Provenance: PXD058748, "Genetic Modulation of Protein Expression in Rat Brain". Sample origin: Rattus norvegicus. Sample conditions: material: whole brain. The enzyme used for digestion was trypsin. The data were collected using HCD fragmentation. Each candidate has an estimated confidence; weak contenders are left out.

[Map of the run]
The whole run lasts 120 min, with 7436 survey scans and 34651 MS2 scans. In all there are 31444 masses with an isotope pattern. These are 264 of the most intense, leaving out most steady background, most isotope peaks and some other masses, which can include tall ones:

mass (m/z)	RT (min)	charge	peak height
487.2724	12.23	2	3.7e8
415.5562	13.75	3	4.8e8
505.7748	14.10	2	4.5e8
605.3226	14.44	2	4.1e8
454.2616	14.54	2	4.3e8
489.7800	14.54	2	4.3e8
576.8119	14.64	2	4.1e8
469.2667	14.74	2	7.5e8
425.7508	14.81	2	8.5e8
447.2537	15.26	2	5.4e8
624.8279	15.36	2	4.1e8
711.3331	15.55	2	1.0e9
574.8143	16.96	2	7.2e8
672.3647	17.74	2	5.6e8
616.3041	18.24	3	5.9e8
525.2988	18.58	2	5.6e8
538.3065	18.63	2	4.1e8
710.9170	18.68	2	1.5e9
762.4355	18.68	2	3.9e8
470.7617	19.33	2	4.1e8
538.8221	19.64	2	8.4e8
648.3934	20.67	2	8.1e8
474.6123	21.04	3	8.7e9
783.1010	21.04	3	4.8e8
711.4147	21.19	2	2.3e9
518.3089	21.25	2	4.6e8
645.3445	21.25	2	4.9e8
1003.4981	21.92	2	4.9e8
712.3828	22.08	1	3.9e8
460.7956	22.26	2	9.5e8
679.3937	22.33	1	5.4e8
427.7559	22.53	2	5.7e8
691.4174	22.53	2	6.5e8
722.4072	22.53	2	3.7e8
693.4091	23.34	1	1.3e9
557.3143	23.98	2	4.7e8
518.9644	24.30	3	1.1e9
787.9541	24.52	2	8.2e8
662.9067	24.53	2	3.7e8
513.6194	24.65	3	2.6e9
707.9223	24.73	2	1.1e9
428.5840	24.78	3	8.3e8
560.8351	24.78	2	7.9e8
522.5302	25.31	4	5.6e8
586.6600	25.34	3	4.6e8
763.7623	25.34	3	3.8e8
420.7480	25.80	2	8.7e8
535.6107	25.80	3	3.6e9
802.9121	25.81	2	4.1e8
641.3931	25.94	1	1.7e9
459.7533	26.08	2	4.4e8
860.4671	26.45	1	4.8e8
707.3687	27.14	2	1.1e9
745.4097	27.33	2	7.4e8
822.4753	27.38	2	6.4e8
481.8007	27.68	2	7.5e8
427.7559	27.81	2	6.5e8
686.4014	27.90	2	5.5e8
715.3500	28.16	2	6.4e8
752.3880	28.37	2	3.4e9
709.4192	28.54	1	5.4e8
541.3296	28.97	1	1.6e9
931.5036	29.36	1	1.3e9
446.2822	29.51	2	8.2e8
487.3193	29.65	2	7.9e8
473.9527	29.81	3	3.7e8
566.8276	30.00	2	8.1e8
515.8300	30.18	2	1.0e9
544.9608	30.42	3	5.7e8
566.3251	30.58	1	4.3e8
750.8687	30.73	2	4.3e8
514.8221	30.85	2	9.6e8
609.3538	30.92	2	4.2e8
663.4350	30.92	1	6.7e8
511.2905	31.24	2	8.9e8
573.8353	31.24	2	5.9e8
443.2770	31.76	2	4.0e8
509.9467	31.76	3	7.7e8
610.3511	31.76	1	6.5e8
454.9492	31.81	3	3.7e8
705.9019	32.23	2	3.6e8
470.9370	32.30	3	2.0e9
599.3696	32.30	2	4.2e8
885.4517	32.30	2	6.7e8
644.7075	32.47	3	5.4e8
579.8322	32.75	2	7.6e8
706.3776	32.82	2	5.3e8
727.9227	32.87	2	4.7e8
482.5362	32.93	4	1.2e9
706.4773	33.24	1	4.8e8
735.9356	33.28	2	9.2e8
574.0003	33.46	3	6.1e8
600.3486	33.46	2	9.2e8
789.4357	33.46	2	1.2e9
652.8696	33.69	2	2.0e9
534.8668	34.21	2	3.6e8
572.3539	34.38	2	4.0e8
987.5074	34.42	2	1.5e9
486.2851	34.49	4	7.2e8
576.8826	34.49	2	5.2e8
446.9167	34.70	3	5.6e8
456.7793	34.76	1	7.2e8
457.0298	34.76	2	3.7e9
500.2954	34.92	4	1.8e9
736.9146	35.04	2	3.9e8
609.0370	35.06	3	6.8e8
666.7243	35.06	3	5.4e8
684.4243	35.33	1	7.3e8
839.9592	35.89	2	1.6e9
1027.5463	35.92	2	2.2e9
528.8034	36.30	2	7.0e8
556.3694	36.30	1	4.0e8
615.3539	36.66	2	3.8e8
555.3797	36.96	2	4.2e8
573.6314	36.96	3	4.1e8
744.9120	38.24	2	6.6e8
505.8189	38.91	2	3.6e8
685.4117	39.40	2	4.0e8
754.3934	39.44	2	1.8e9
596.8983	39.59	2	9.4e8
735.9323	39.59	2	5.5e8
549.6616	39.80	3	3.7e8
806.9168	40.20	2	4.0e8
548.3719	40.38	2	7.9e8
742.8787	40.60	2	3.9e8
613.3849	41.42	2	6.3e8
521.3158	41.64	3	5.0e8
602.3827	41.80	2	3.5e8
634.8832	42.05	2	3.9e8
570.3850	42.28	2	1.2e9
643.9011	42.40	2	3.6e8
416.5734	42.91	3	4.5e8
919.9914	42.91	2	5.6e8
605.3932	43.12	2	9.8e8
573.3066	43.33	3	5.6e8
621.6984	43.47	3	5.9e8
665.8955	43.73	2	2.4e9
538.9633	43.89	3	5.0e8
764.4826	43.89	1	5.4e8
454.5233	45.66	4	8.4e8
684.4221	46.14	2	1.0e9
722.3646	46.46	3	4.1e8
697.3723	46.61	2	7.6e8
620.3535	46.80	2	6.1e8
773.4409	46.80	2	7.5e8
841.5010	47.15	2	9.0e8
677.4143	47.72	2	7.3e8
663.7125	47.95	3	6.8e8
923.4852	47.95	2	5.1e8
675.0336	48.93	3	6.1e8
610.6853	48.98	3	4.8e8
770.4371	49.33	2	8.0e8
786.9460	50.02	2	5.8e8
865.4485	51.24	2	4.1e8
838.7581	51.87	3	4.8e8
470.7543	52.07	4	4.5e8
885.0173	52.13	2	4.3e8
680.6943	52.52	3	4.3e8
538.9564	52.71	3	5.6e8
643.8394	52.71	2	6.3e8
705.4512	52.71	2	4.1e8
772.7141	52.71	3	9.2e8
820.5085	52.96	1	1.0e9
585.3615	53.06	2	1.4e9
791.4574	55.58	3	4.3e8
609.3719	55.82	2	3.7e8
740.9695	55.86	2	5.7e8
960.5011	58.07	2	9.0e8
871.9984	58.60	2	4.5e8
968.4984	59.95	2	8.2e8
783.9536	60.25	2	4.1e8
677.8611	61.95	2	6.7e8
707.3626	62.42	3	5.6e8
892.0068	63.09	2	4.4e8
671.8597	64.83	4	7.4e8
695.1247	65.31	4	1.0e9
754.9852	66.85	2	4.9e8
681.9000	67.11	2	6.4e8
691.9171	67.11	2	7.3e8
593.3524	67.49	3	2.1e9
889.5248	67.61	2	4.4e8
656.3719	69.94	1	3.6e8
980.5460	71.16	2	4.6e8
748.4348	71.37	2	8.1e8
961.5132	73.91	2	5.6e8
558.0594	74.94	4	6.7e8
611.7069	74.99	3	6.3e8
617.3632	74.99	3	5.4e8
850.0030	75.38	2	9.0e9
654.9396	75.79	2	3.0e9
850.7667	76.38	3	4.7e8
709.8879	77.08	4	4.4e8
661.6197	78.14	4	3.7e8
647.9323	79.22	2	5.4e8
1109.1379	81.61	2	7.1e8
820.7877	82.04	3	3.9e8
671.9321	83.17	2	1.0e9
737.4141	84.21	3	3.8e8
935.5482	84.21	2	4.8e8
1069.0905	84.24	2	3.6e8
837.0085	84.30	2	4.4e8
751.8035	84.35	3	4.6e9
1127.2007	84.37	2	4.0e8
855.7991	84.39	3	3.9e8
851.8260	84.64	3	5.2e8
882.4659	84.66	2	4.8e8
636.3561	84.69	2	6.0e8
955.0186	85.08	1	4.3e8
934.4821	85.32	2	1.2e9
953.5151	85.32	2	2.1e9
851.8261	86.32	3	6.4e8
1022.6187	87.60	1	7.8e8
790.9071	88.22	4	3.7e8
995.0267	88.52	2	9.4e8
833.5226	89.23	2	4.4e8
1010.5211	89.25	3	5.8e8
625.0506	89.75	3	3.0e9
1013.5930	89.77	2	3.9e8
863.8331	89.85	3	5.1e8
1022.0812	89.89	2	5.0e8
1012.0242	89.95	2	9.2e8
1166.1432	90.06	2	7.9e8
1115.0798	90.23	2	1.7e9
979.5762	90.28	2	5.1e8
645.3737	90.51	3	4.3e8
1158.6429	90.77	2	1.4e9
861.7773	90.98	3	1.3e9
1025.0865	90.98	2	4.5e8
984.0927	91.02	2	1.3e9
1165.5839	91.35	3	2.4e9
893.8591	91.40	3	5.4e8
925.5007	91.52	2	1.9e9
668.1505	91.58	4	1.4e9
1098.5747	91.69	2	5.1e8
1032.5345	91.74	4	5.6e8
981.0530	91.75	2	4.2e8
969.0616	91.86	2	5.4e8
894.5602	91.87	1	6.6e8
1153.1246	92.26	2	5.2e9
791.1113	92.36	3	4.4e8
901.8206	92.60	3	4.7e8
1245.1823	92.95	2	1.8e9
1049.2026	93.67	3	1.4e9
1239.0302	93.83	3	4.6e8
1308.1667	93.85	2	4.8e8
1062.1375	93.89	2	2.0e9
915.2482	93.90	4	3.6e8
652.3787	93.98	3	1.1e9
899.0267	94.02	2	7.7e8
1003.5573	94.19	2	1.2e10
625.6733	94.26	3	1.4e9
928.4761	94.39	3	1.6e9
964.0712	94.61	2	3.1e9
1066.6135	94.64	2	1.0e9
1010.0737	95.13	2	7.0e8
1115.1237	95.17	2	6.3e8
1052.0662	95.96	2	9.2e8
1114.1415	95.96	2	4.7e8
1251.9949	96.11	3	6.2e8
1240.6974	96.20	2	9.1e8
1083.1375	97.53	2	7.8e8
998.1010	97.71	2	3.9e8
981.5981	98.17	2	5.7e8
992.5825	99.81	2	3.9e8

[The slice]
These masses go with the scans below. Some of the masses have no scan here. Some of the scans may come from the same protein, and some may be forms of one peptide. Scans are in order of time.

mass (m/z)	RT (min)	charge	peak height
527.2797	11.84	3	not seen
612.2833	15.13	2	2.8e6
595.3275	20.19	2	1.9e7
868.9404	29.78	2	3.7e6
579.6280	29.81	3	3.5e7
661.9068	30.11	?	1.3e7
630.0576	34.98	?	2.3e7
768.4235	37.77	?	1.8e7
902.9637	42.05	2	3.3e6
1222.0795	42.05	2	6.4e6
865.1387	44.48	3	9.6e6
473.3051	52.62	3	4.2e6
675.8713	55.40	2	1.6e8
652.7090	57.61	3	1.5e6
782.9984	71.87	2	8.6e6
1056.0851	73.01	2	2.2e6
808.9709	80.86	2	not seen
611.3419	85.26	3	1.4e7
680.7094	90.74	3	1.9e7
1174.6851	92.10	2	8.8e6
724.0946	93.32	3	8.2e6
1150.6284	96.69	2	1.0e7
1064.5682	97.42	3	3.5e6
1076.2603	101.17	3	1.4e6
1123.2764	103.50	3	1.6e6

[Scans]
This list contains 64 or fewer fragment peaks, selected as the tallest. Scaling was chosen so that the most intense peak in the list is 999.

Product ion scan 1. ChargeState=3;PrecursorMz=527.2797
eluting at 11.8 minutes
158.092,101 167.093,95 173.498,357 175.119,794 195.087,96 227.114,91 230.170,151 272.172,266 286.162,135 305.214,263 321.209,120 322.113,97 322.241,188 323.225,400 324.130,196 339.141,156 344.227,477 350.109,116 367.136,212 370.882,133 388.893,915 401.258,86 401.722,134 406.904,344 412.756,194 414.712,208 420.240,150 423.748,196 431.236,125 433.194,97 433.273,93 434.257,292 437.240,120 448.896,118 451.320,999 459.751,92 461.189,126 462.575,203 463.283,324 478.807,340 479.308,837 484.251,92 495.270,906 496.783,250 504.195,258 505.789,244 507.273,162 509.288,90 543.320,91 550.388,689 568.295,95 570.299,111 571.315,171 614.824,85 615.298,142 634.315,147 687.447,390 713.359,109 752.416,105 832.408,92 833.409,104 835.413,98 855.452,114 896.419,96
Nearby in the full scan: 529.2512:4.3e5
Identified fragments:
175.12  y1 +R
431.24  y3 +QQ
568.30  y4 +H
752.42  y6 +AL
434.26  b1 +[TMTpro]-E
571.32  b2 +H
286.16  b2^2
414.71  b4^2 +QE
158.09  y1-17
543.32  a2
305.21  tag ion
Possible identities:
  [TMTpro]-EHQEALHQQR (confidence 90%)

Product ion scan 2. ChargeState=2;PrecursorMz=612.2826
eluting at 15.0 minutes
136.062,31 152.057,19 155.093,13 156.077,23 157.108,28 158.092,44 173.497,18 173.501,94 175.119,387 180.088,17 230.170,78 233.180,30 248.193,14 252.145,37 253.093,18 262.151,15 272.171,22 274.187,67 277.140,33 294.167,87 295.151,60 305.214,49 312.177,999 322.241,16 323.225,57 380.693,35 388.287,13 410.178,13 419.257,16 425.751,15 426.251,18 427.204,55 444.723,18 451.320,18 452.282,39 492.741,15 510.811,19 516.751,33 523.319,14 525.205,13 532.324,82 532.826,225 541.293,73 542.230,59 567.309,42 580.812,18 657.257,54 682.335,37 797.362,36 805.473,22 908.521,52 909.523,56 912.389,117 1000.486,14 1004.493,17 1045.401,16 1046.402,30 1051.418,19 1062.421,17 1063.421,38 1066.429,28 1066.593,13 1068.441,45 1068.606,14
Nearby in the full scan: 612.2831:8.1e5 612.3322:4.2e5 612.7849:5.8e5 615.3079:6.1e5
Identified fragments:
175.12  y1 +R
312.18  y2 +H
427.20  y3 +D
542.23  y4 +D
657.26  y5 +D
452.28  b1 +[TMTpro]-F
567.31  b2 +D
682.34  b3 +D
797.36  b4 +D
912.39  b5 +D
157.11  y1-18
158.09  y1-17
294.17  y2-18
295.15  y2-17
410.18  y3-17
525.21  y4-17
253.09  internal DH
305.21  tag ion
Possible identities:
  [TMTpro]-FDDDDHR (confidence 99%)

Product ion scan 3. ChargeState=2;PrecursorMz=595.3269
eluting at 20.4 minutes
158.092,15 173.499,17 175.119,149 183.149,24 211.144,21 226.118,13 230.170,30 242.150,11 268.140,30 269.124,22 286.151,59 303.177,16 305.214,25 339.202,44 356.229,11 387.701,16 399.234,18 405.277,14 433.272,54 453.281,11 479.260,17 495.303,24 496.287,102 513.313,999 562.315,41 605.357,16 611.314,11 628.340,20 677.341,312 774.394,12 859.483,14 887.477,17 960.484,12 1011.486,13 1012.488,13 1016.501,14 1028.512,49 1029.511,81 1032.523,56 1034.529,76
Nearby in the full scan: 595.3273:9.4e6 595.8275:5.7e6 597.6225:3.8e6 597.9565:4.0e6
Identified fragments:
175.12  y1 +R
303.18  y2 +Q
513.31  y4 +PL
628.34  y5 +D
433.27  b1 +[TMTpro]-Q
562.32  b2 +E
677.34  b3 +D
774.39  b4 +P
887.48  b5 +L
158.09  y1-17
286.15  y2-17
399.23  y3-17
495.30  y4-18
496.29  y4-17
611.31  y5-17
405.28  a1
859.48  a5
183.15  internal PL-28
211.14  internal PL
242.15  internal LQ
339.20  internal PLQ
305.21  tag ion
Possible identities:
  [TMTpro]-QEDPLQR (confidence 99%)

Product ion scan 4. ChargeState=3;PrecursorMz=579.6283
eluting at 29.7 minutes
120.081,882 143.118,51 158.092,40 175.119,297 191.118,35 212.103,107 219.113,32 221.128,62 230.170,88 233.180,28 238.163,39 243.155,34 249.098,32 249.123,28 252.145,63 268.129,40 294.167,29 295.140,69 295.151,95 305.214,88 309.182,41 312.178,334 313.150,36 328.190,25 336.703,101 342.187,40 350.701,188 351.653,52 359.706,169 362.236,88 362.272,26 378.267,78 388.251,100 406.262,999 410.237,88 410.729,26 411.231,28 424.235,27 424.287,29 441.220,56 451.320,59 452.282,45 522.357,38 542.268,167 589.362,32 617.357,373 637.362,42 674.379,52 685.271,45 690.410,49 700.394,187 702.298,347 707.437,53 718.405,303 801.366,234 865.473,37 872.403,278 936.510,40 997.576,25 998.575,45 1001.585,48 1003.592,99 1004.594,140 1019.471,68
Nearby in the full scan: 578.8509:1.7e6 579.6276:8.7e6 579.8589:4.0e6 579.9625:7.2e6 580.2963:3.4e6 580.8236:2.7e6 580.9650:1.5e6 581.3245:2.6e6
Identified fragments:
175.12  y1 +R
312.18  y2 +H
441.22  y3 +E
542.27  y4 +T
702.30  y5 +C[Carbamidomethyl]
351.65  y5^2
801.37  y6 +V
872.40  y7 +A
1019.47  y8 +F
406.26  b1 +[TMTpro]-T
617.36  b3 +PN
718.41  b4 +T
865.47  b5 +F
936.51  b6 +A
158.09  y1-17
294.17  y2-18
295.15  y2-17
685.27  y5-17
700.39  b4-18
378.27  a1
589.36  a3
690.41  a4
191.12  internal FA-28
212.10  internal PN
219.11  internal FA
221.13  internal TF-28
249.12  internal TF
295.14  internal PNT-18
313.15  internal PNT
120.08  immonium F
305.21  tag ion
Possible identities:
  [TMTpro]-TPNTFAVC[Carbamidomethyl]TEHR (confidence 99%)

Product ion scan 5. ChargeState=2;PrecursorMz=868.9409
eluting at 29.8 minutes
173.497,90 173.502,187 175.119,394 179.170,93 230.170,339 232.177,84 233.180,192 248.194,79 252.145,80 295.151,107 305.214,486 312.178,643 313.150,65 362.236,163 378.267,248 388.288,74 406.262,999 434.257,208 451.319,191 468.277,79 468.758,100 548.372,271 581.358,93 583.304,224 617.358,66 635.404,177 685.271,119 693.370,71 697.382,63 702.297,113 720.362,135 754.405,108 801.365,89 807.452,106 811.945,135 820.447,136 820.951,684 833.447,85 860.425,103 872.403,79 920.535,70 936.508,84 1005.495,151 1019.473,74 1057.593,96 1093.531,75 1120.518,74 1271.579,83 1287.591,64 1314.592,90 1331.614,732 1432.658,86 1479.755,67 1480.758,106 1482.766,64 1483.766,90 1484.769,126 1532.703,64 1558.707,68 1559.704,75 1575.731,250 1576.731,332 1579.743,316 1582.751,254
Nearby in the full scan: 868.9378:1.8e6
Same neutral mass as scan 4, at another charge and at about the same time. Recurring here: that scan's b3, b6, y1, y2, y5, y6, y7 and y8.
Identified fragments:
175.12  y1 +R
312.18  y2 +H
702.30  y5 +C[Carbamidomethyl]TE
801.37  y6 +V
872.40  y7 +A
1019.47  y8 +F
1120.52  y9 +T
1331.61  y11 +PN
406.26  b1 +[TMTpro]-T
617.36  b3 +PN
936.51  b6 +TFA
295.15  y2-17
685.27  y5-17
1314.59  y11-17
378.27  a1
860.43  precursor-17^2
313.15  internal PNT
305.21  tag ion
Possible identities:
  [TMTpro]-TPNTFAVC[Carbamidomethyl]TEHR (confidence 99%)

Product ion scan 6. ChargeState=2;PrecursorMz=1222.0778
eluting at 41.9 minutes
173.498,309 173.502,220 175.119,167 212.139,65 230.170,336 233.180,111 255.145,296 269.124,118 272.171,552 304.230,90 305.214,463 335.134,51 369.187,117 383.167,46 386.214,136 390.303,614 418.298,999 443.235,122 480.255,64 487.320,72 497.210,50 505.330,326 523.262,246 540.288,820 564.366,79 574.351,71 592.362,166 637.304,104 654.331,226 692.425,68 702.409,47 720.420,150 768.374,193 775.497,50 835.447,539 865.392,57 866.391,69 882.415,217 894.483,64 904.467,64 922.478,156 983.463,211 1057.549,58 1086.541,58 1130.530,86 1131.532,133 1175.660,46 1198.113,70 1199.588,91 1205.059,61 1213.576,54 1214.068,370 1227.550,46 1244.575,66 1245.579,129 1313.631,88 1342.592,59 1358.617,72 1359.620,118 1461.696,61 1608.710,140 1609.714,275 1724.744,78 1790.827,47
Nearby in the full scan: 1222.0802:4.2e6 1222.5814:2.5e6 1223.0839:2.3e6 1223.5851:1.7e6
Identified fragments:
175.12  y1 +R
272.17  y2 +P
386.21  y3 +N
443.24  y4 +G
540.29  y5 +P
654.33  y6 +N
768.37  y7 +N
882.42  y8 +N
983.46  y9 +T
1130.53  y10 +F
1244.58  y11 +N
1358.62  y12 +N
1608.71  y14 +SY
418.30  b1 +[TMTpro]-L
505.33  b2 +S
592.36  b3 +S
720.42  b4 +Q
835.45  b5 +D
922.48  b6 +S
1199.59  b8 +YN
1313.63  b9 +N
255.15  y2-17
369.19  y3-17
523.26  y5-17
637.30  y6-17
865.39  y8-17
1227.55  y11-17
487.32  b2-18
574.35  b3-18
702.41  b4-18
904.47  b6-18
390.30  a1
564.37  a3
692.43  a4
894.48  a6
1213.58  precursor-17^2
269.12  internal NPG
383.17  internal NNPG
305.21  tag ion
1359.62  y12 isotope
Possible identities:
  [TMTpro]-LSSQDSYNNFTNNNPGNPR (confidence 99%)

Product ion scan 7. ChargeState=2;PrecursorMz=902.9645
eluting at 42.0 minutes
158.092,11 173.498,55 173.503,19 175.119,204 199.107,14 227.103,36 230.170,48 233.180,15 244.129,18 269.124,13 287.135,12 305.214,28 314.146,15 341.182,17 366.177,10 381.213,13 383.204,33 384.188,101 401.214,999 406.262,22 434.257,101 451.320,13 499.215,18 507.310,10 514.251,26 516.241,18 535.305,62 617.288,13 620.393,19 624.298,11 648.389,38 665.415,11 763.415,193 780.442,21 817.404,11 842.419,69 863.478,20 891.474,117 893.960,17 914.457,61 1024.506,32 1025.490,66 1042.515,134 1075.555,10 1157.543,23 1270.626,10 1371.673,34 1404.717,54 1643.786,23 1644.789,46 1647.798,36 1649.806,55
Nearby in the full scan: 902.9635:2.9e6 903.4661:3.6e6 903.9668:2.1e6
Identified fragments:
175.12  y1 +R
401.21  y3 +PE
516.24  y4 +D
617.29  y5 +T
817.40  y7 +SL
914.46  y8 +P
1042.52  y9 +Q
1157.54  y10 +D
1270.63  y11 +L
1371.67  y12 +T
434.26  b1 +[TMTpro]-E
535.31  b2 +T
648.39  b3 +L
763.42  b4 +D
891.47  b5 +Q
1075.56  b7 +PS
1404.72  b10 +LTD
158.09  y1-17
287.14  y2-17
383.20  y3-18
384.19  y3-17
499.22  y4-17
1024.51  y9-18
1025.49  y9-17
406.26  a1
507.31  a2
620.39  a3
863.48  a5
893.96  precursor-18^2
199.11  internal PE-28
227.10  internal PE
514.25  internal PSLTD
305.21  tag ion
Possible identities:
  [TMTpro]-ETLDQPSLTDPER (confidence 99%)

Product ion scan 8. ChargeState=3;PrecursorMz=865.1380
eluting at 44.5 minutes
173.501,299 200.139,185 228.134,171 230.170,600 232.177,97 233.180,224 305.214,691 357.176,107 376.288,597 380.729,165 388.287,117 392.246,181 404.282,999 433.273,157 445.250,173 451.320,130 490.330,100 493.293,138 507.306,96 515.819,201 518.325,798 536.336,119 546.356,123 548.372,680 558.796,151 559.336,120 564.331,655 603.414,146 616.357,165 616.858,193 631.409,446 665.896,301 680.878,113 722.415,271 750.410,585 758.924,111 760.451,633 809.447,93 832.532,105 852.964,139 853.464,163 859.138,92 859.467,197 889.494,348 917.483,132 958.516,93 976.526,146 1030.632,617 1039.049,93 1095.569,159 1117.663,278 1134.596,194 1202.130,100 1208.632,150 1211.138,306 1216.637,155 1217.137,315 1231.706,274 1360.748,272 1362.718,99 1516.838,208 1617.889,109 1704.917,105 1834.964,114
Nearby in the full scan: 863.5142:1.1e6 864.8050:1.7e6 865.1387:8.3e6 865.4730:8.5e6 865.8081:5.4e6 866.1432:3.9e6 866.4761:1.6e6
Identified fragments:
451.32  y1 +K[TMTpro]
548.37  y2 +P
832.53  y5 +GAR
1030.63  y7 +PT
515.82  y7^2
1117.66  y8 +S
559.34  y8^2
1231.71  y9 +N
616.36  y9^2
1360.75  y10 +E
680.88  y10^2
1516.84  y12 +GV
758.92  y12^2
1617.89  y13 +T
809.45  y13^2
1704.92  y14 +S
852.96  y14^2
917.48  y15^2 +E
1095.57  y18^2 +NLE
404.28  b1 +[TMTpro]-V
518.33  b2 +N
631.41  b3 +L
760.45  b4 +E
889.49  b5 +E
976.53  b6 +S
1134.60  b8 +TG
1362.72  b10 +VE
507.31  y7-17^2
750.41  y12-17^2
958.52  b6-18
1216.64  b9-17
376.29  a1
490.33  a2
603.41  a3
859.14  precursor-18^3
859.47  precursor-17^3
200.14  internal NL-28
228.13  internal NL
357.18  internal NLE
305.21  tag ion
616.86  y9^2 isotope
853.46  y14^2 isotope
Possible identities:
  [TMTpro]-VNLEESTGVENSPTGARPK[TMTpro] (confidence 99%)

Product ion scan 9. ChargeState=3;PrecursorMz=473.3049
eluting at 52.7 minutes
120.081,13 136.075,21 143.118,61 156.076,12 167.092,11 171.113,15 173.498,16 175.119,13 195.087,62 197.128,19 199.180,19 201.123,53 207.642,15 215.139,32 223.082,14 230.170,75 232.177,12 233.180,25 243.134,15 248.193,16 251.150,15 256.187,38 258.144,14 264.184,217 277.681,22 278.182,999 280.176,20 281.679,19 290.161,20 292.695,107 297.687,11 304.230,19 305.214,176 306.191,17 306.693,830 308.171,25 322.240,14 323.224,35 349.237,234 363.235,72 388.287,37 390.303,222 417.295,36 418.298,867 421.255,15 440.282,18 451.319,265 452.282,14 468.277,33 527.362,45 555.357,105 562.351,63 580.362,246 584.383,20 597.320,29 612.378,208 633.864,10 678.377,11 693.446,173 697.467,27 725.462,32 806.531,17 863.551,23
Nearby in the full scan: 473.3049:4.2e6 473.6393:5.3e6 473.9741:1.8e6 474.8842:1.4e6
Identified fragments:
451.32  y1 +K[TMTpro]
580.36  y2 +E
693.45  y3 +L
806.53  y4 +L
863.55  y5 +G
555.36  b2 +[TMTpro]-HL
278.18  b2^2
612.38  b3 +G
306.69  b3^2
725.46  b4 +L
363.24  b4^2
562.35  y2-18
281.68  y2-18^2
297.69  b3-18^2
527.36  a2
584.38  a3
697.47  a4
143.12  internal LG-28
171.11  internal LG
215.14  internal LE-28
243.13  internal LE
305.21  tag ion
Possible identities:
  [TMTpro]-HLGLLEK[TMTpro] (confidence 85%)
  [TMTpro]-LHGLLEK[TMTpro] (confidence 10%)

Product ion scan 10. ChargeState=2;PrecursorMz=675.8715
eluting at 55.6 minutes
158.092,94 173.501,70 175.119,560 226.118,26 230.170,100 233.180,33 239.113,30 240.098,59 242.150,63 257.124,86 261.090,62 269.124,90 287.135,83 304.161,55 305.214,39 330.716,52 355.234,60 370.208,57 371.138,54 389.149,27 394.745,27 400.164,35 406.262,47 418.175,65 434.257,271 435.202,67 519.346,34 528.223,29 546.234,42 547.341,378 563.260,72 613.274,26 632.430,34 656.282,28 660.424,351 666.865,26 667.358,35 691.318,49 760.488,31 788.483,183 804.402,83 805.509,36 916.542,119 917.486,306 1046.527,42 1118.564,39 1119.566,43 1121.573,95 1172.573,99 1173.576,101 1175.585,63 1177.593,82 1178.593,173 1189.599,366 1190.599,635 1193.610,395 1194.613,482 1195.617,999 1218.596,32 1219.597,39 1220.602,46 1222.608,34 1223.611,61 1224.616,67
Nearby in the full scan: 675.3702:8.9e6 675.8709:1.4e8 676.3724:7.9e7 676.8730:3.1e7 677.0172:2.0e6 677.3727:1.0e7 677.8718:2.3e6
Identified fragments:
175.12  y1 +R
304.16  y2 +E
435.20  y3 +M
563.26  y4 +Q
691.32  y5 +Q
804.40  y6 +L
917.49  y7 +L
434.26  b1 +[TMTpro]-E
547.34  b2 +L
660.42  b3 +L
788.48  b4 +Q
916.54  b5 +Q
158.09  y1-17
287.14  y2-17
418.18  y3-17
546.23  y4-17
406.26  a1
519.35  a2
632.43  a3
760.49  a4
666.87  precursor-18^2
667.36  precursor-17^2
355.23  internal LLQ
370.21  internal LQQ
371.14  internal QME-18
389.15  internal QME
305.21  tag ion
Possible identities:
  [TMTpro]-ELLQQMER (confidence 99%)

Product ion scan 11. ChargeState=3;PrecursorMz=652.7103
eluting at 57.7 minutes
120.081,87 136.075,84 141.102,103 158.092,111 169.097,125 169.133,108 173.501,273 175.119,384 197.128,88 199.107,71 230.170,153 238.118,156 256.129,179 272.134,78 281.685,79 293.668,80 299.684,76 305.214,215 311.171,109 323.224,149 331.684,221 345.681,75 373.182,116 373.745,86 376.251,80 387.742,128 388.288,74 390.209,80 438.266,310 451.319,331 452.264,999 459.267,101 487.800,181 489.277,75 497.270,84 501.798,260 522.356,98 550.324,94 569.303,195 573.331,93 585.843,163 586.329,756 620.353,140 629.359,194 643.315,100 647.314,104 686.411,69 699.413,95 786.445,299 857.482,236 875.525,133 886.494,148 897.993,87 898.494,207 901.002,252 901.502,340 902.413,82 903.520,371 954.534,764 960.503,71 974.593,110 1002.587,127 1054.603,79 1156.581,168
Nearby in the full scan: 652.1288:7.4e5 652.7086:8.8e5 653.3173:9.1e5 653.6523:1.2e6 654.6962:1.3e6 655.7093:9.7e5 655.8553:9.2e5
Identified fragments:
175.12  y1 +R
390.21  y3 +NT
489.28  y4 +V
586.33  y5 +P
293.67  y5^2
699.41  y6 +I
786.45  y7 +S
857.48  y8 +A
954.53  y9 +P
387.74  b4^2
903.52  b5 +E
452.26  b5^2
1002.59  b6 +V
501.80  b6^2
550.32  b7^2 +P
585.84  b8^2 +A
629.36  b9^2 +S
158.09  y1-17
373.18  y3-17
569.30  y5-17
573.33  b2-17
686.41  b3-17
886.49  b5-17
620.35  b9-18^2
875.53  a5
974.59  a6
141.10  internal PA-28
169.10  internal PA
169.13  internal VP-28
197.13  internal VP
238.12  internal PAS-18
256.13  internal PAS
311.17  internal PVN
305.21  tag ion
Possible identities:
  [TMTpro]-RELAEVPASIPVNTR (confidence 99%)

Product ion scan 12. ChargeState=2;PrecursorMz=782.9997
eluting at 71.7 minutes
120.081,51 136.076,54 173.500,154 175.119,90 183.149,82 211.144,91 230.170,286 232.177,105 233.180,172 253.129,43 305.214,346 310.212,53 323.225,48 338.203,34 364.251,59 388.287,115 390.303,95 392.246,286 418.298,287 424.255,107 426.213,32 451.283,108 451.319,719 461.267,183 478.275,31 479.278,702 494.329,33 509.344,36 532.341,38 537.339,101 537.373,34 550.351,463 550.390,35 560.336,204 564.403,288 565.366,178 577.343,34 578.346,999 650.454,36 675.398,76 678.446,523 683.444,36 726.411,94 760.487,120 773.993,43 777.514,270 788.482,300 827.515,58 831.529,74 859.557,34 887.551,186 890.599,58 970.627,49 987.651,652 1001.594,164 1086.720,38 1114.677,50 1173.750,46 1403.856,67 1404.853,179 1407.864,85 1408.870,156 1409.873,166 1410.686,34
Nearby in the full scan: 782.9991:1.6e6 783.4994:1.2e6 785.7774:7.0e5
Identified fragments:
451.32  y1 +K[TMTpro]
564.40  y2 +L
678.45  y3 +N
777.51  y4 +V
890.60  y5 +I
987.65  y6 +P
494.33  y6^2
1086.72  y7 +V
1173.75  y8 +S
392.25  b1 +[TMTpro]-S
479.28  b2 +S
578.35  b3 +V
675.40  b4 +P
788.48  b5 +I
887.55  b6 +V
1001.59  b7 +N
1114.68  b8 +L
760.49  y4-17
970.63  y6-17
461.27  b2-18
560.34  b3-18
364.25  a1
451.28  a2
550.35  a3
859.56  a6
773.99  precursor-18^2
183.15  internal PI-28
211.14  internal PI
310.21  internal VPI
424.26  internal PIVN
537.34  internal PIVNL
305.21  tag ion
Possible identities:
  [TMTpro]-SSVPIVNLK[TMTpro] (confidence 99%)

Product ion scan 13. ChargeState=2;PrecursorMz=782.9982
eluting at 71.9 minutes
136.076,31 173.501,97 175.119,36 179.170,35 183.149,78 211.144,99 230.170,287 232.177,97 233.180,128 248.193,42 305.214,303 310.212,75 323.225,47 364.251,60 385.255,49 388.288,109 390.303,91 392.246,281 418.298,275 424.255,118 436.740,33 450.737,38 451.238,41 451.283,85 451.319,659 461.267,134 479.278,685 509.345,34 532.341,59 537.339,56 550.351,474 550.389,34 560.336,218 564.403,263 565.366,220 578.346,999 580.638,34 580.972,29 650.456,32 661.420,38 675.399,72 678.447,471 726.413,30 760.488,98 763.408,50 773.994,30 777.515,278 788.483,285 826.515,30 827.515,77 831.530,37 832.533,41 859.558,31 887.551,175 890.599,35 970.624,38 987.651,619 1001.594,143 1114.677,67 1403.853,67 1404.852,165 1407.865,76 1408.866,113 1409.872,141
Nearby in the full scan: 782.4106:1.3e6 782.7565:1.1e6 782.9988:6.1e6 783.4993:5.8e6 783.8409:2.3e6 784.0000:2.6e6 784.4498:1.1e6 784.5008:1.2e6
Same precursor as scan 12 and at about the same time. Recurring here: that scan's b7, b8, y1, y2, y3, y4, y5 and y6.
Identified fragments:
451.32  y1 +K[TMTpro]
564.40  y2 +L
678.45  y3 +N
777.52  y4 +V
890.60  y5 +I
987.65  y6 +P
392.25  b1 +[TMTpro]-S
479.28  b2 +S
578.35  b3 +V
675.40  b4 +P
788.48  b5 +I
887.55  b6 +V
1001.59  b7 +N
1114.68  b8 +L
661.42  y3-17
760.49  y4-17
970.62  y6-17
461.27  b2-18
560.34  b3-18
364.25  a1
451.28  a2
550.35  a3
859.56  a6
773.99  precursor-18^2
183.15  internal PI-28
211.14  internal PI
310.21  internal VPI
424.26  internal PIVN
537.34  internal PIVNL
305.21  tag ion
Possible identities:
  [TMTpro]-SSVPIVNLK[TMTpro] (confidence 99%)

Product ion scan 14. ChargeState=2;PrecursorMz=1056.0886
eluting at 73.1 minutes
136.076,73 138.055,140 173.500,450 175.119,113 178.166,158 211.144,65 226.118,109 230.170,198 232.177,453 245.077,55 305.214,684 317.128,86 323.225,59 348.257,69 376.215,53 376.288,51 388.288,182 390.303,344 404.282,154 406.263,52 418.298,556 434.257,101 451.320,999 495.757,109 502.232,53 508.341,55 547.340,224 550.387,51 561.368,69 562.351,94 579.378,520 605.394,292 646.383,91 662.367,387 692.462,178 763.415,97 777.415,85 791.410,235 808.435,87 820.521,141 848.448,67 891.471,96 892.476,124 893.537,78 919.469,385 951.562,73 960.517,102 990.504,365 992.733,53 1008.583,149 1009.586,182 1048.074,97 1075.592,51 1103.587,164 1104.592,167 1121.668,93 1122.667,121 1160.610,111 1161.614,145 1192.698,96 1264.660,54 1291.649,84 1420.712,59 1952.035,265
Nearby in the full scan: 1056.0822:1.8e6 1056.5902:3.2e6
Identified fragments:
451.32  y1 +K[TMTpro]
579.38  y2 +Q
692.46  y3 +L
820.52  y4 +Q
951.56  y5 +M
1008.58  y6 +G
1121.67  y7 +L
1192.70  y8 +A
418.30  b1 +[TMTpro]-I
547.34  b2 +E
662.37  b3 +D
791.41  b4 +E
919.47  b5 +Q
990.50  b6 +A
1103.59  b7 +L
1160.61  b8 +G
1291.65  b9 +M
561.37  y2-18
562.35  y2-17
390.30  a1
763.42  a4
891.47  a5
1075.59  a7
245.08  internal ED
317.13  internal GMQ
305.21  tag ion
1009.59  y6 isotope
1104.59  b7 isotope
1122.67  y7 isotope
1161.61  b8 isotope
Possible identities:
  [TMTpro]-IEDEQALGMQLQK[TMTpro] (confidence 99%)

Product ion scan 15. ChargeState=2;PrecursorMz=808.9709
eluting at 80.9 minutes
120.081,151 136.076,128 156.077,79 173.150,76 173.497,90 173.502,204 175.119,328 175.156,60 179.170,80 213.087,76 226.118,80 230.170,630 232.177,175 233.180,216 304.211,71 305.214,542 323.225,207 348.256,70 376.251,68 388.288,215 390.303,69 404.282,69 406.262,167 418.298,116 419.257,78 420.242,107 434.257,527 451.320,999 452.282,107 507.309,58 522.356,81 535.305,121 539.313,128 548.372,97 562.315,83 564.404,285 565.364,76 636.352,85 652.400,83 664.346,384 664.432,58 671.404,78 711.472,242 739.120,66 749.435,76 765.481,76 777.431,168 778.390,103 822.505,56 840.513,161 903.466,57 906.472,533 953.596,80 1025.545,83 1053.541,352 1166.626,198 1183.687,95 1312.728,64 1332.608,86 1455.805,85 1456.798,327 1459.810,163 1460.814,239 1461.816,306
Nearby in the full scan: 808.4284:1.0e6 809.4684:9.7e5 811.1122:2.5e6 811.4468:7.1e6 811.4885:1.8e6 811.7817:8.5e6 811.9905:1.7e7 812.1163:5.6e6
Identified fragments:
451.32  y1 +K[TMTpro]
564.40  y2 +L
711.47  y3 +F
840.51  y4 +E
953.60  y5 +L
1183.69  y7 +TE
434.26  b1 +[TMTpro]-E
535.31  b2 +T
664.35  b3 +E
777.43  b4 +L
906.47  b5 +E
1053.54  b6 +F
1166.63  b7 +L
822.51  y4-18
406.26  a1
507.31  a2
636.35  a3
749.44  a4
1025.55  a6
120.08  immonium F
305.21  tag ion
Possible identities:
  [TMTpro]-ETELEFLK[TMTpro] (confidence 99%)

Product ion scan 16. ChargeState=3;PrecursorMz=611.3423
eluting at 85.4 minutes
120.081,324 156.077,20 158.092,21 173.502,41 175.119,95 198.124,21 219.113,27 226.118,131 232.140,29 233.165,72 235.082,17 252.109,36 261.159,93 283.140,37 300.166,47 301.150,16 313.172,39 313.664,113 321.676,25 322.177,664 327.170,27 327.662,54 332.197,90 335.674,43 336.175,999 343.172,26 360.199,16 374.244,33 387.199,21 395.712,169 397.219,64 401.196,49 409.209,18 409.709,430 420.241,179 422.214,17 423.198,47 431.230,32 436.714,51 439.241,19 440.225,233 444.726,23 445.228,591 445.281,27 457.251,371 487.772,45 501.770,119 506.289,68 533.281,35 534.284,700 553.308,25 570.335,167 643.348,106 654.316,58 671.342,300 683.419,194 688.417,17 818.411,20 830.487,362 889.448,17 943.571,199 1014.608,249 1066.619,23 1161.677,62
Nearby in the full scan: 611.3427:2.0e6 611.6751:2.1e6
Identified fragments:
175.12  y1 +R
232.14  y2 +G
360.20  y3 +Q
457.25  y4 +P
570.34  y5 +I
683.42  y6 +I
830.49  y7 +F
943.57  y8 +I
1014.61  y9 +A
1161.68  y10 +F
420.24  b1 +[TMTpro]-D
534.28  b2 +N
671.34  b3 +H
336.18  b3^2
818.41  b4 +F
409.71  b4^2
889.45  b5 +A
445.23  b5^2
501.77  b6^2 +I
158.09  y1-17
343.17  y3-17
439.24  y4-18
440.23  y4-17
553.31  y5-17
654.32  b3-17
327.17  b3-18^2
327.66  b3-17^2
401.20  b4-17^2
436.71  b5-17^2
506.29  a2
643.35  a3
198.12  internal PQ-28
219.11  internal FA
226.12  internal PQ
233.17  internal IF-28
252.11  internal NH
261.16  internal IF
283.14  internal PQG
332.20  internal FAI
374.24  internal IFI
445.28  internal AIFI
120.08  immonium F
Possible identities:
  [TMTpro]-DNHFAIFIIPQGR (confidence 99%)

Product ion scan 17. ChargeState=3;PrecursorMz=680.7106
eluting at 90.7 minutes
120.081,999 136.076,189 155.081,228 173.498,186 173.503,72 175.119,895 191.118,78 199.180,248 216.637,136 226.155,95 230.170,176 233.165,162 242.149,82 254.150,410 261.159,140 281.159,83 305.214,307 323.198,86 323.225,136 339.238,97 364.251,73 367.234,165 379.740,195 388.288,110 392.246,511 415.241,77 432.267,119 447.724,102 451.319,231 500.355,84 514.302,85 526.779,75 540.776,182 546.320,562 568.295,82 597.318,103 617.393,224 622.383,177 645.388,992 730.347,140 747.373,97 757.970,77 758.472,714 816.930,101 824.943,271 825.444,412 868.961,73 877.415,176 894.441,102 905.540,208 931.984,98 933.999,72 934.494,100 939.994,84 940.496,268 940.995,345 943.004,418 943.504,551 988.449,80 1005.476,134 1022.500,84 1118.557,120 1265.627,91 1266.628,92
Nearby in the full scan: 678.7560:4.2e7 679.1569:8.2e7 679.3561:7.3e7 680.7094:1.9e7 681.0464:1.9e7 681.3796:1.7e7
Identified fragments:
175.12  y1 +R
432.27  y3 +TR
216.64  y3^2
281.16  y4^2 +E
747.37  y6 +GE
894.44  y7 +F
447.72  y7^2
1022.50  y8 +Q
568.30  y9^2 +L
824.94  y14^2
392.25  b1 +[TMTpro]-S
546.32  b3 +PG
645.39  b4 +V
758.47  b5 +L
905.54  b6 +F
415.24  y3-17
730.35  y6-17
877.42  y7-17
1005.48  y8-17
1118.56  y9-17
1265.63  y10-17
364.25  a1
617.39  a4
155.08  internal PG
233.17  internal LF-28
242.15  internal LQ
254.15  internal PGV
261.16  internal LF
367.23  internal PGVL
514.30  internal PGVLF
120.08  immonium F
305.21  tag ion
825.44  y14^2 isotope
1266.63  y10-17 isotope
Possible identities:
  [TMTpro]-SPGVLFLQFGEETRR (confidence 99%)

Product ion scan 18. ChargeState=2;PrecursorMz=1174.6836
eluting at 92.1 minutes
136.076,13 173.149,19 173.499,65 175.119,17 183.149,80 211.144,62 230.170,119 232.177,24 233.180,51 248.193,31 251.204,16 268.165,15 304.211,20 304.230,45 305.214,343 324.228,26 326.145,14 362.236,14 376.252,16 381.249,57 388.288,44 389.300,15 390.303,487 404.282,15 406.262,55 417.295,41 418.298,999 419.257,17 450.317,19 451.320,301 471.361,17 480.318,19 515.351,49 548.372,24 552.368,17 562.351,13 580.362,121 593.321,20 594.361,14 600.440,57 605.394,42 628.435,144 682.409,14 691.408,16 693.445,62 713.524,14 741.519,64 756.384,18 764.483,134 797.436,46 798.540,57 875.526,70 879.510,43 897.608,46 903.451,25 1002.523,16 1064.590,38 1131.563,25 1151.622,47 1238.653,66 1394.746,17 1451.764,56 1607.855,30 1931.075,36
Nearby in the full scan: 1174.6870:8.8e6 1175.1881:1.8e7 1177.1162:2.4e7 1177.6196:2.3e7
Identified fragments:
451.32  y1 +K[TMTpro]
580.36  y2 +E
693.45  y3 +L
764.48  y4 +A
879.51  y5 +D
1064.59  y7 +GQ
1151.62  y8 +S
1238.65  y9 +S
1394.75  y11 +GV
1451.76  y12 +G
1607.86  y14 +GV
1931.08  y17 +PII
418.30  b1 +[TMTpro]-I
515.35  b2 +P
628.44  b3 +I
741.52  b4 +I
798.54  b5 +G
897.61  b6 +V
562.35  y2-18
390.30  a1
600.44  a3
713.52  a4
183.15  internal PI-28
211.14  internal PI
324.23  internal PII
381.25  internal PIIG
480.32  internal PIIGV
305.21  tag ion
Possible identities:
  [TMTpro]-IPIIGVGGVSSGQDALEK[TMTpro] (confidence 99%)

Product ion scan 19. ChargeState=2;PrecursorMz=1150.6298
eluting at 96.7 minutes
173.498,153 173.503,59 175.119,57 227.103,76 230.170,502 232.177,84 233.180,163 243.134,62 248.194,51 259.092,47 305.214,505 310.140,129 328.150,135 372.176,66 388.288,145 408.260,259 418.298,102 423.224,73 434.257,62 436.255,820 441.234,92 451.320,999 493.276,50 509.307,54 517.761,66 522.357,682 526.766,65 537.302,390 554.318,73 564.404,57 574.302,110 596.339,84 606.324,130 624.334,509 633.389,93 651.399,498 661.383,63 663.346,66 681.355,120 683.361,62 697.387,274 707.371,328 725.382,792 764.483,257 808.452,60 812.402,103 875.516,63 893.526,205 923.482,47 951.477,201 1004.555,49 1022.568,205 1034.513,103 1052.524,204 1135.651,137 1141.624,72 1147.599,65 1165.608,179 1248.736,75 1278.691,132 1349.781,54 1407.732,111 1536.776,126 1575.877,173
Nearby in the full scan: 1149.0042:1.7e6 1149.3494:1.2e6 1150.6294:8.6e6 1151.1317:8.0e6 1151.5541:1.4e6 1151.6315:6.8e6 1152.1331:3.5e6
Identified fragments:
451.32  y1 +K[TMTpro]
522.36  y2 +A
651.40  y3 +E
764.48  y4 +I
893.53  y5 +E
1022.57  y6 +E
1135.65  y7 +L
1248.74  y8 +L
1349.78  y9 +T
1575.88  y11 +PE
436.26  b1 +[TMTpro]-M
537.30  b2 +T
624.33  b3 +S
725.38  b4 +T
951.48  b6 +PE
1052.52  b7 +T
1165.61  b8 +L
1278.69  b9 +L
1407.73  b10 +E
1536.78  b11 +E
633.39  y3-18
875.52  y5-18
1004.56  y6-18
606.32  b3-18
707.37  b4-18
1034.51  b7-18
1147.60  b8-18
408.26  a1
509.31  a2
596.34  a3
697.39  a4
923.48  a6
1141.62  precursor-18^2
227.10  internal PE
243.13  internal LE
259.09  internal EE
310.14  internal TPE-18
328.15  internal TPE
372.18  internal LEE
441.23  internal PETL
554.32  internal PETLL
683.36  internal PETLLE
305.21  tag ion
Possible identities:
  [TMTpro]-MTSTPETLLEEIEAK[TMTpro] (confidence 99%)

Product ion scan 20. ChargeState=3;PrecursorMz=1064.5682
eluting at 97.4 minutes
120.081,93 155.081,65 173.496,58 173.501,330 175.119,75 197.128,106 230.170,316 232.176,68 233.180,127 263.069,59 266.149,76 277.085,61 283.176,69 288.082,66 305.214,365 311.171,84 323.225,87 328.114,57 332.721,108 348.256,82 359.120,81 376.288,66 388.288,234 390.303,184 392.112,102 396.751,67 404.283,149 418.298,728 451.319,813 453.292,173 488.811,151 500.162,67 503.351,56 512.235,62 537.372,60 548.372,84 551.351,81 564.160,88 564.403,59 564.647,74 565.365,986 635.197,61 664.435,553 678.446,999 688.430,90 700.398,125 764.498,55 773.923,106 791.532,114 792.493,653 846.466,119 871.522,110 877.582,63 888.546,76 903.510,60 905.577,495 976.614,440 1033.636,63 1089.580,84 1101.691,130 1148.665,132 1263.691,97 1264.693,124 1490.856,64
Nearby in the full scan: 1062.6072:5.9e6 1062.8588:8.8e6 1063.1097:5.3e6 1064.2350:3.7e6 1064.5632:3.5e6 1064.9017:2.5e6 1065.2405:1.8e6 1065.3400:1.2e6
Identified fragments:
451.32  y1 +K[TMTpro]
678.45  y3 +LN
791.53  y4 +I
453.29  y5^2 +N
418.30  b1 +[TMTpro]-L
565.37  b2 +F
664.44  b3 +V
792.49  b4 +Q
905.58  b5 +L
976.61  b6 +A
1033.64  b7 +G
1148.67  b8 +D
1263.69  b9 +D
1101.69  y7-64
888.55  b5-17
390.30  a1
537.37  a2
764.50  a4
877.58  a5
263.07  internal DM[Oxidation]
277.09  internal M[Oxidation]E
288.08  internal GDD
359.12  internal AGDD
392.11  internal DM[Oxidation]E
120.08  immonium F
305.21  tag ion
1264.69  b9 isotope
Possible identities:
  [TMTpro]-LFVQLAGDDM[Oxidation]EVSATELM[Oxidation]NILNK[TMTpro] (confidence 98%)

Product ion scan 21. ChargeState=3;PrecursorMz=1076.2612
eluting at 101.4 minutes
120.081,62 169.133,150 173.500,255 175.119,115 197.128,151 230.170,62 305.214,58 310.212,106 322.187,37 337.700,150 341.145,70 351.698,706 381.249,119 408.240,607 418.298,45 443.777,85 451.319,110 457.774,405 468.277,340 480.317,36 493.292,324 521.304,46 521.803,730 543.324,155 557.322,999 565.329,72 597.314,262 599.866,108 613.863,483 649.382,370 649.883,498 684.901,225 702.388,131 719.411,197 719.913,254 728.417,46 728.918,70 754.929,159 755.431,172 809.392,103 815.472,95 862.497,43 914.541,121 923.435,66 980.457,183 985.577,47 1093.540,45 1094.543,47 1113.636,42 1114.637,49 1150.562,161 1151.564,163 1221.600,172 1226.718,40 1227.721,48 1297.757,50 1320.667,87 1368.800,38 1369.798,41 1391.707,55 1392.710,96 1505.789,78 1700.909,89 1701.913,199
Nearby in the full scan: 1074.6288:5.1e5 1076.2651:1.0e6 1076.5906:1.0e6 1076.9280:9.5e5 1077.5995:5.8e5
Identified fragments:
175.12  y1 +R
322.19  y2 +F
597.31  y4 +QF
809.39  y6 +PD
923.44  y7 +N
980.46  y8 +G
1093.54  y9 +L
1150.56  y10 +G
1221.60  y11 +A
1320.67  y12 +V
1391.71  y13 +A
1700.91  y16 +PVI
468.28  b1 +[TMTpro]-Y
565.33  b2 +P
702.39  b3 +H
351.70  b3^2
815.47  b4 +L
408.24  b4^2
914.54  b5 +V
457.77  b5^2
985.58  b6 +A
493.29  b6^2
521.80  b7^2 +G
1113.64  b8 +A
557.32  b8^2
1226.72  b9 +L
613.86  b9^2
1297.76  b10 +A
649.38  b10^2
1368.80  b11 +A
684.90  b11^2
728.42  b12^2 +S
719.41  b12-18^2
754.93  b13-18^2
169.13  internal PV-28
197.13  internal PV
310.21  internal PVI
341.15  internal PDQ
381.25  internal APVI
480.32  internal PVIAV
120.08  immonium F
305.21  tag ion
649.88  b10^2 isotope
719.91  b12-18^2 isotope
728.92  b12^2 isotope
755.43  b13-18^2 isotope
1094.54  y9 isotope
1114.64  b8 isotope
1151.56  y10 isotope
1227.72  b9 isotope
1369.80  b11 isotope
Possible identities:
  [TMTpro]-YPHLVAGALAASAPVIAVAGLGNPDQFFR (confidence 99%)

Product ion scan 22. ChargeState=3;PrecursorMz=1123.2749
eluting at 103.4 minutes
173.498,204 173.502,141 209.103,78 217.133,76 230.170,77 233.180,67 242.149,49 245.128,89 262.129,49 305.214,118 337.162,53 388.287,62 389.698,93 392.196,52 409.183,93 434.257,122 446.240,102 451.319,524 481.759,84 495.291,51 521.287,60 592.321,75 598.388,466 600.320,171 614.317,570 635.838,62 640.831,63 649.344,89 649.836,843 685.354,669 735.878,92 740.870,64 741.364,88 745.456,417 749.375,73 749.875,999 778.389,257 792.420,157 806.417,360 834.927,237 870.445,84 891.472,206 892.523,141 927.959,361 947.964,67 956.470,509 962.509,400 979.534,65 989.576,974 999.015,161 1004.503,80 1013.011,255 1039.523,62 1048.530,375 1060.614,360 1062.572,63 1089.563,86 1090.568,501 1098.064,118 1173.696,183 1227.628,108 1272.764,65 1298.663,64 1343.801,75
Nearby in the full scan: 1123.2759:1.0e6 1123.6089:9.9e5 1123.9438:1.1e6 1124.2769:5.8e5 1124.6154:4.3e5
Identified fragments:
451.32  y1 +K[TMTpro]
598.39  y2 +F
745.46  y3 +F
892.52  y4 +F
989.58  y5 +P
495.29  y5^2
1060.61  y6 +A
1173.70  y7 +I
1272.76  y8 +V
1343.80  y9 +A
434.26  b1 +[TMTpro]-E
521.29  b2 +S
649.34  b3 +Q
778.39  b4 +E
891.47  b5 +L
962.51  b6 +A
1090.57  b7 +Q
1227.63  b8 +H
614.32  b8^2
1298.66  b9 +A
649.84  b9^2
685.35  b10^2 +A
749.88  b11^2 +E
806.42  b12^2 +I
834.93  b13^2 +G
870.45  b14^2 +A
927.96  b15^2 +D
956.47  b16^2 +G
1013.01  b17^2 +I
1048.53  b18^2 +A
1098.06  b19^2 +V
640.83  b9-18^2
740.87  b11-18^2
741.36  b11-17^2
947.96  b16-17^2
1004.50  b17-17^2
1039.52  b18-18^2
1062.57  a7
209.10  internal HA
217.13  internal PF-28
242.15  internal IGA
245.13  internal PF
337.16  internal AQH
392.20  internal PFF
409.18  internal HAAE
305.21  tag ion
Possible identities:
  [TMTpro]-ESQELAQHAAEIGADGIAVIAPFFFK[TMTpro] (confidence 99%)

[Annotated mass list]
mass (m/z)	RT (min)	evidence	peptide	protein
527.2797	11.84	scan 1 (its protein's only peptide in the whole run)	[TMTpro]-EHQEALHQQR	Golim4 (rests on one peptide)
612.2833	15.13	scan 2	[TMTpro]-FDDDDHR	Ssb
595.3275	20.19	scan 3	[TMTpro]-QEDPLQR	Srcin1
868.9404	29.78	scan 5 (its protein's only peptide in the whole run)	[TMTpro]-TPNTFAVC[Carbamidomethyl]TEHR	Kif1a (rests on one peptide)
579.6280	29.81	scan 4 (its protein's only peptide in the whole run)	[TMTpro]-TPNTFAVC[Carbamidomethyl]TEHR	Kif1a (rests on one peptide)
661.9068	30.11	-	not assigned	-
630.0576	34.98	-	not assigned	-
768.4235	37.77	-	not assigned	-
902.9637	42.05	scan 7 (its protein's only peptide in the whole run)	[TMTpro]-ETLDQPSLTDPER	Tmem143 (rests on one peptide)
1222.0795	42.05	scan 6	[TMTpro]-LSSQDSYNNFTNNNPGNPR	Bcas3
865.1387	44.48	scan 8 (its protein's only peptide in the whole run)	[TMTpro]-VNLEESTGVENSPTGARPK[TMTpro]	Scfd1 (rests on one peptide)
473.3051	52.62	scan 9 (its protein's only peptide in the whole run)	[TMTpro]-HLGLLEK[TMTpro]	Utp11 (rests on one peptide)
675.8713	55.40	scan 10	[TMTpro]-ELLQQMER	Lancl1
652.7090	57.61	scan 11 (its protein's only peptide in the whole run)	[TMTpro]-RELAEVPASIPVNTR	Lrrc4b (rests on one peptide)
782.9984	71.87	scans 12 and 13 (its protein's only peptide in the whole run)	[TMTpro]-SSVPIVNLK[TMTpro]	Col18a1 (rests on one peptide)
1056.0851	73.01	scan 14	[TMTpro]-IEDEQALGMQLQK[TMTpro]	Myh1
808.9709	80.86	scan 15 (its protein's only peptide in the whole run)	[TMTpro]-ETELEFLK[TMTpro]	Ptpn13 (rests on one peptide)
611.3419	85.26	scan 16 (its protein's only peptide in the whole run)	[TMTpro]-DNHFAIFIIPQGR	Mettl13 (rests on one peptide)
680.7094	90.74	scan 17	[TMTpro]-SPGVLFLQFGEETRR	Srcin1
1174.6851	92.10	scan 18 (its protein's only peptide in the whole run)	[TMTpro]-IPIIGVGGVSSGQDALEK[TMTpro]	Dhodh (rests on one peptide)
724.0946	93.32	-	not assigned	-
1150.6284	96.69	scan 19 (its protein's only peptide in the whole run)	[TMTpro]-MTSTPETLLEEIEAK[TMTpro]	Upf3b (rests on one peptide)
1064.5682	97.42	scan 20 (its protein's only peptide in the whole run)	[TMTpro]-LFVQLAGDDM[Oxidation]EVSATELM[Oxidation]NILNK[TMTpro]	Capns1 (rests on one peptide)
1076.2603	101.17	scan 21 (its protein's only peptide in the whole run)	[TMTpro]-YPHLVAGALAASAPVIAVAGLGNPDQFFR	Dpp7 (rests on one peptide)
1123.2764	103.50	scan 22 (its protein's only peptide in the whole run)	[TMTpro]-ESQELAQHAAEIGADGIAVIAPFFFK[TMTpro]	Npl (rests on one peptide)

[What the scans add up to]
- Scans 3 and 17: 2 peptides of SRC kinase signaling inhibitor 1 (Srcin1, Q9QXY2). These scans cover residues 214-228 and 738-744 of its 1197 residues.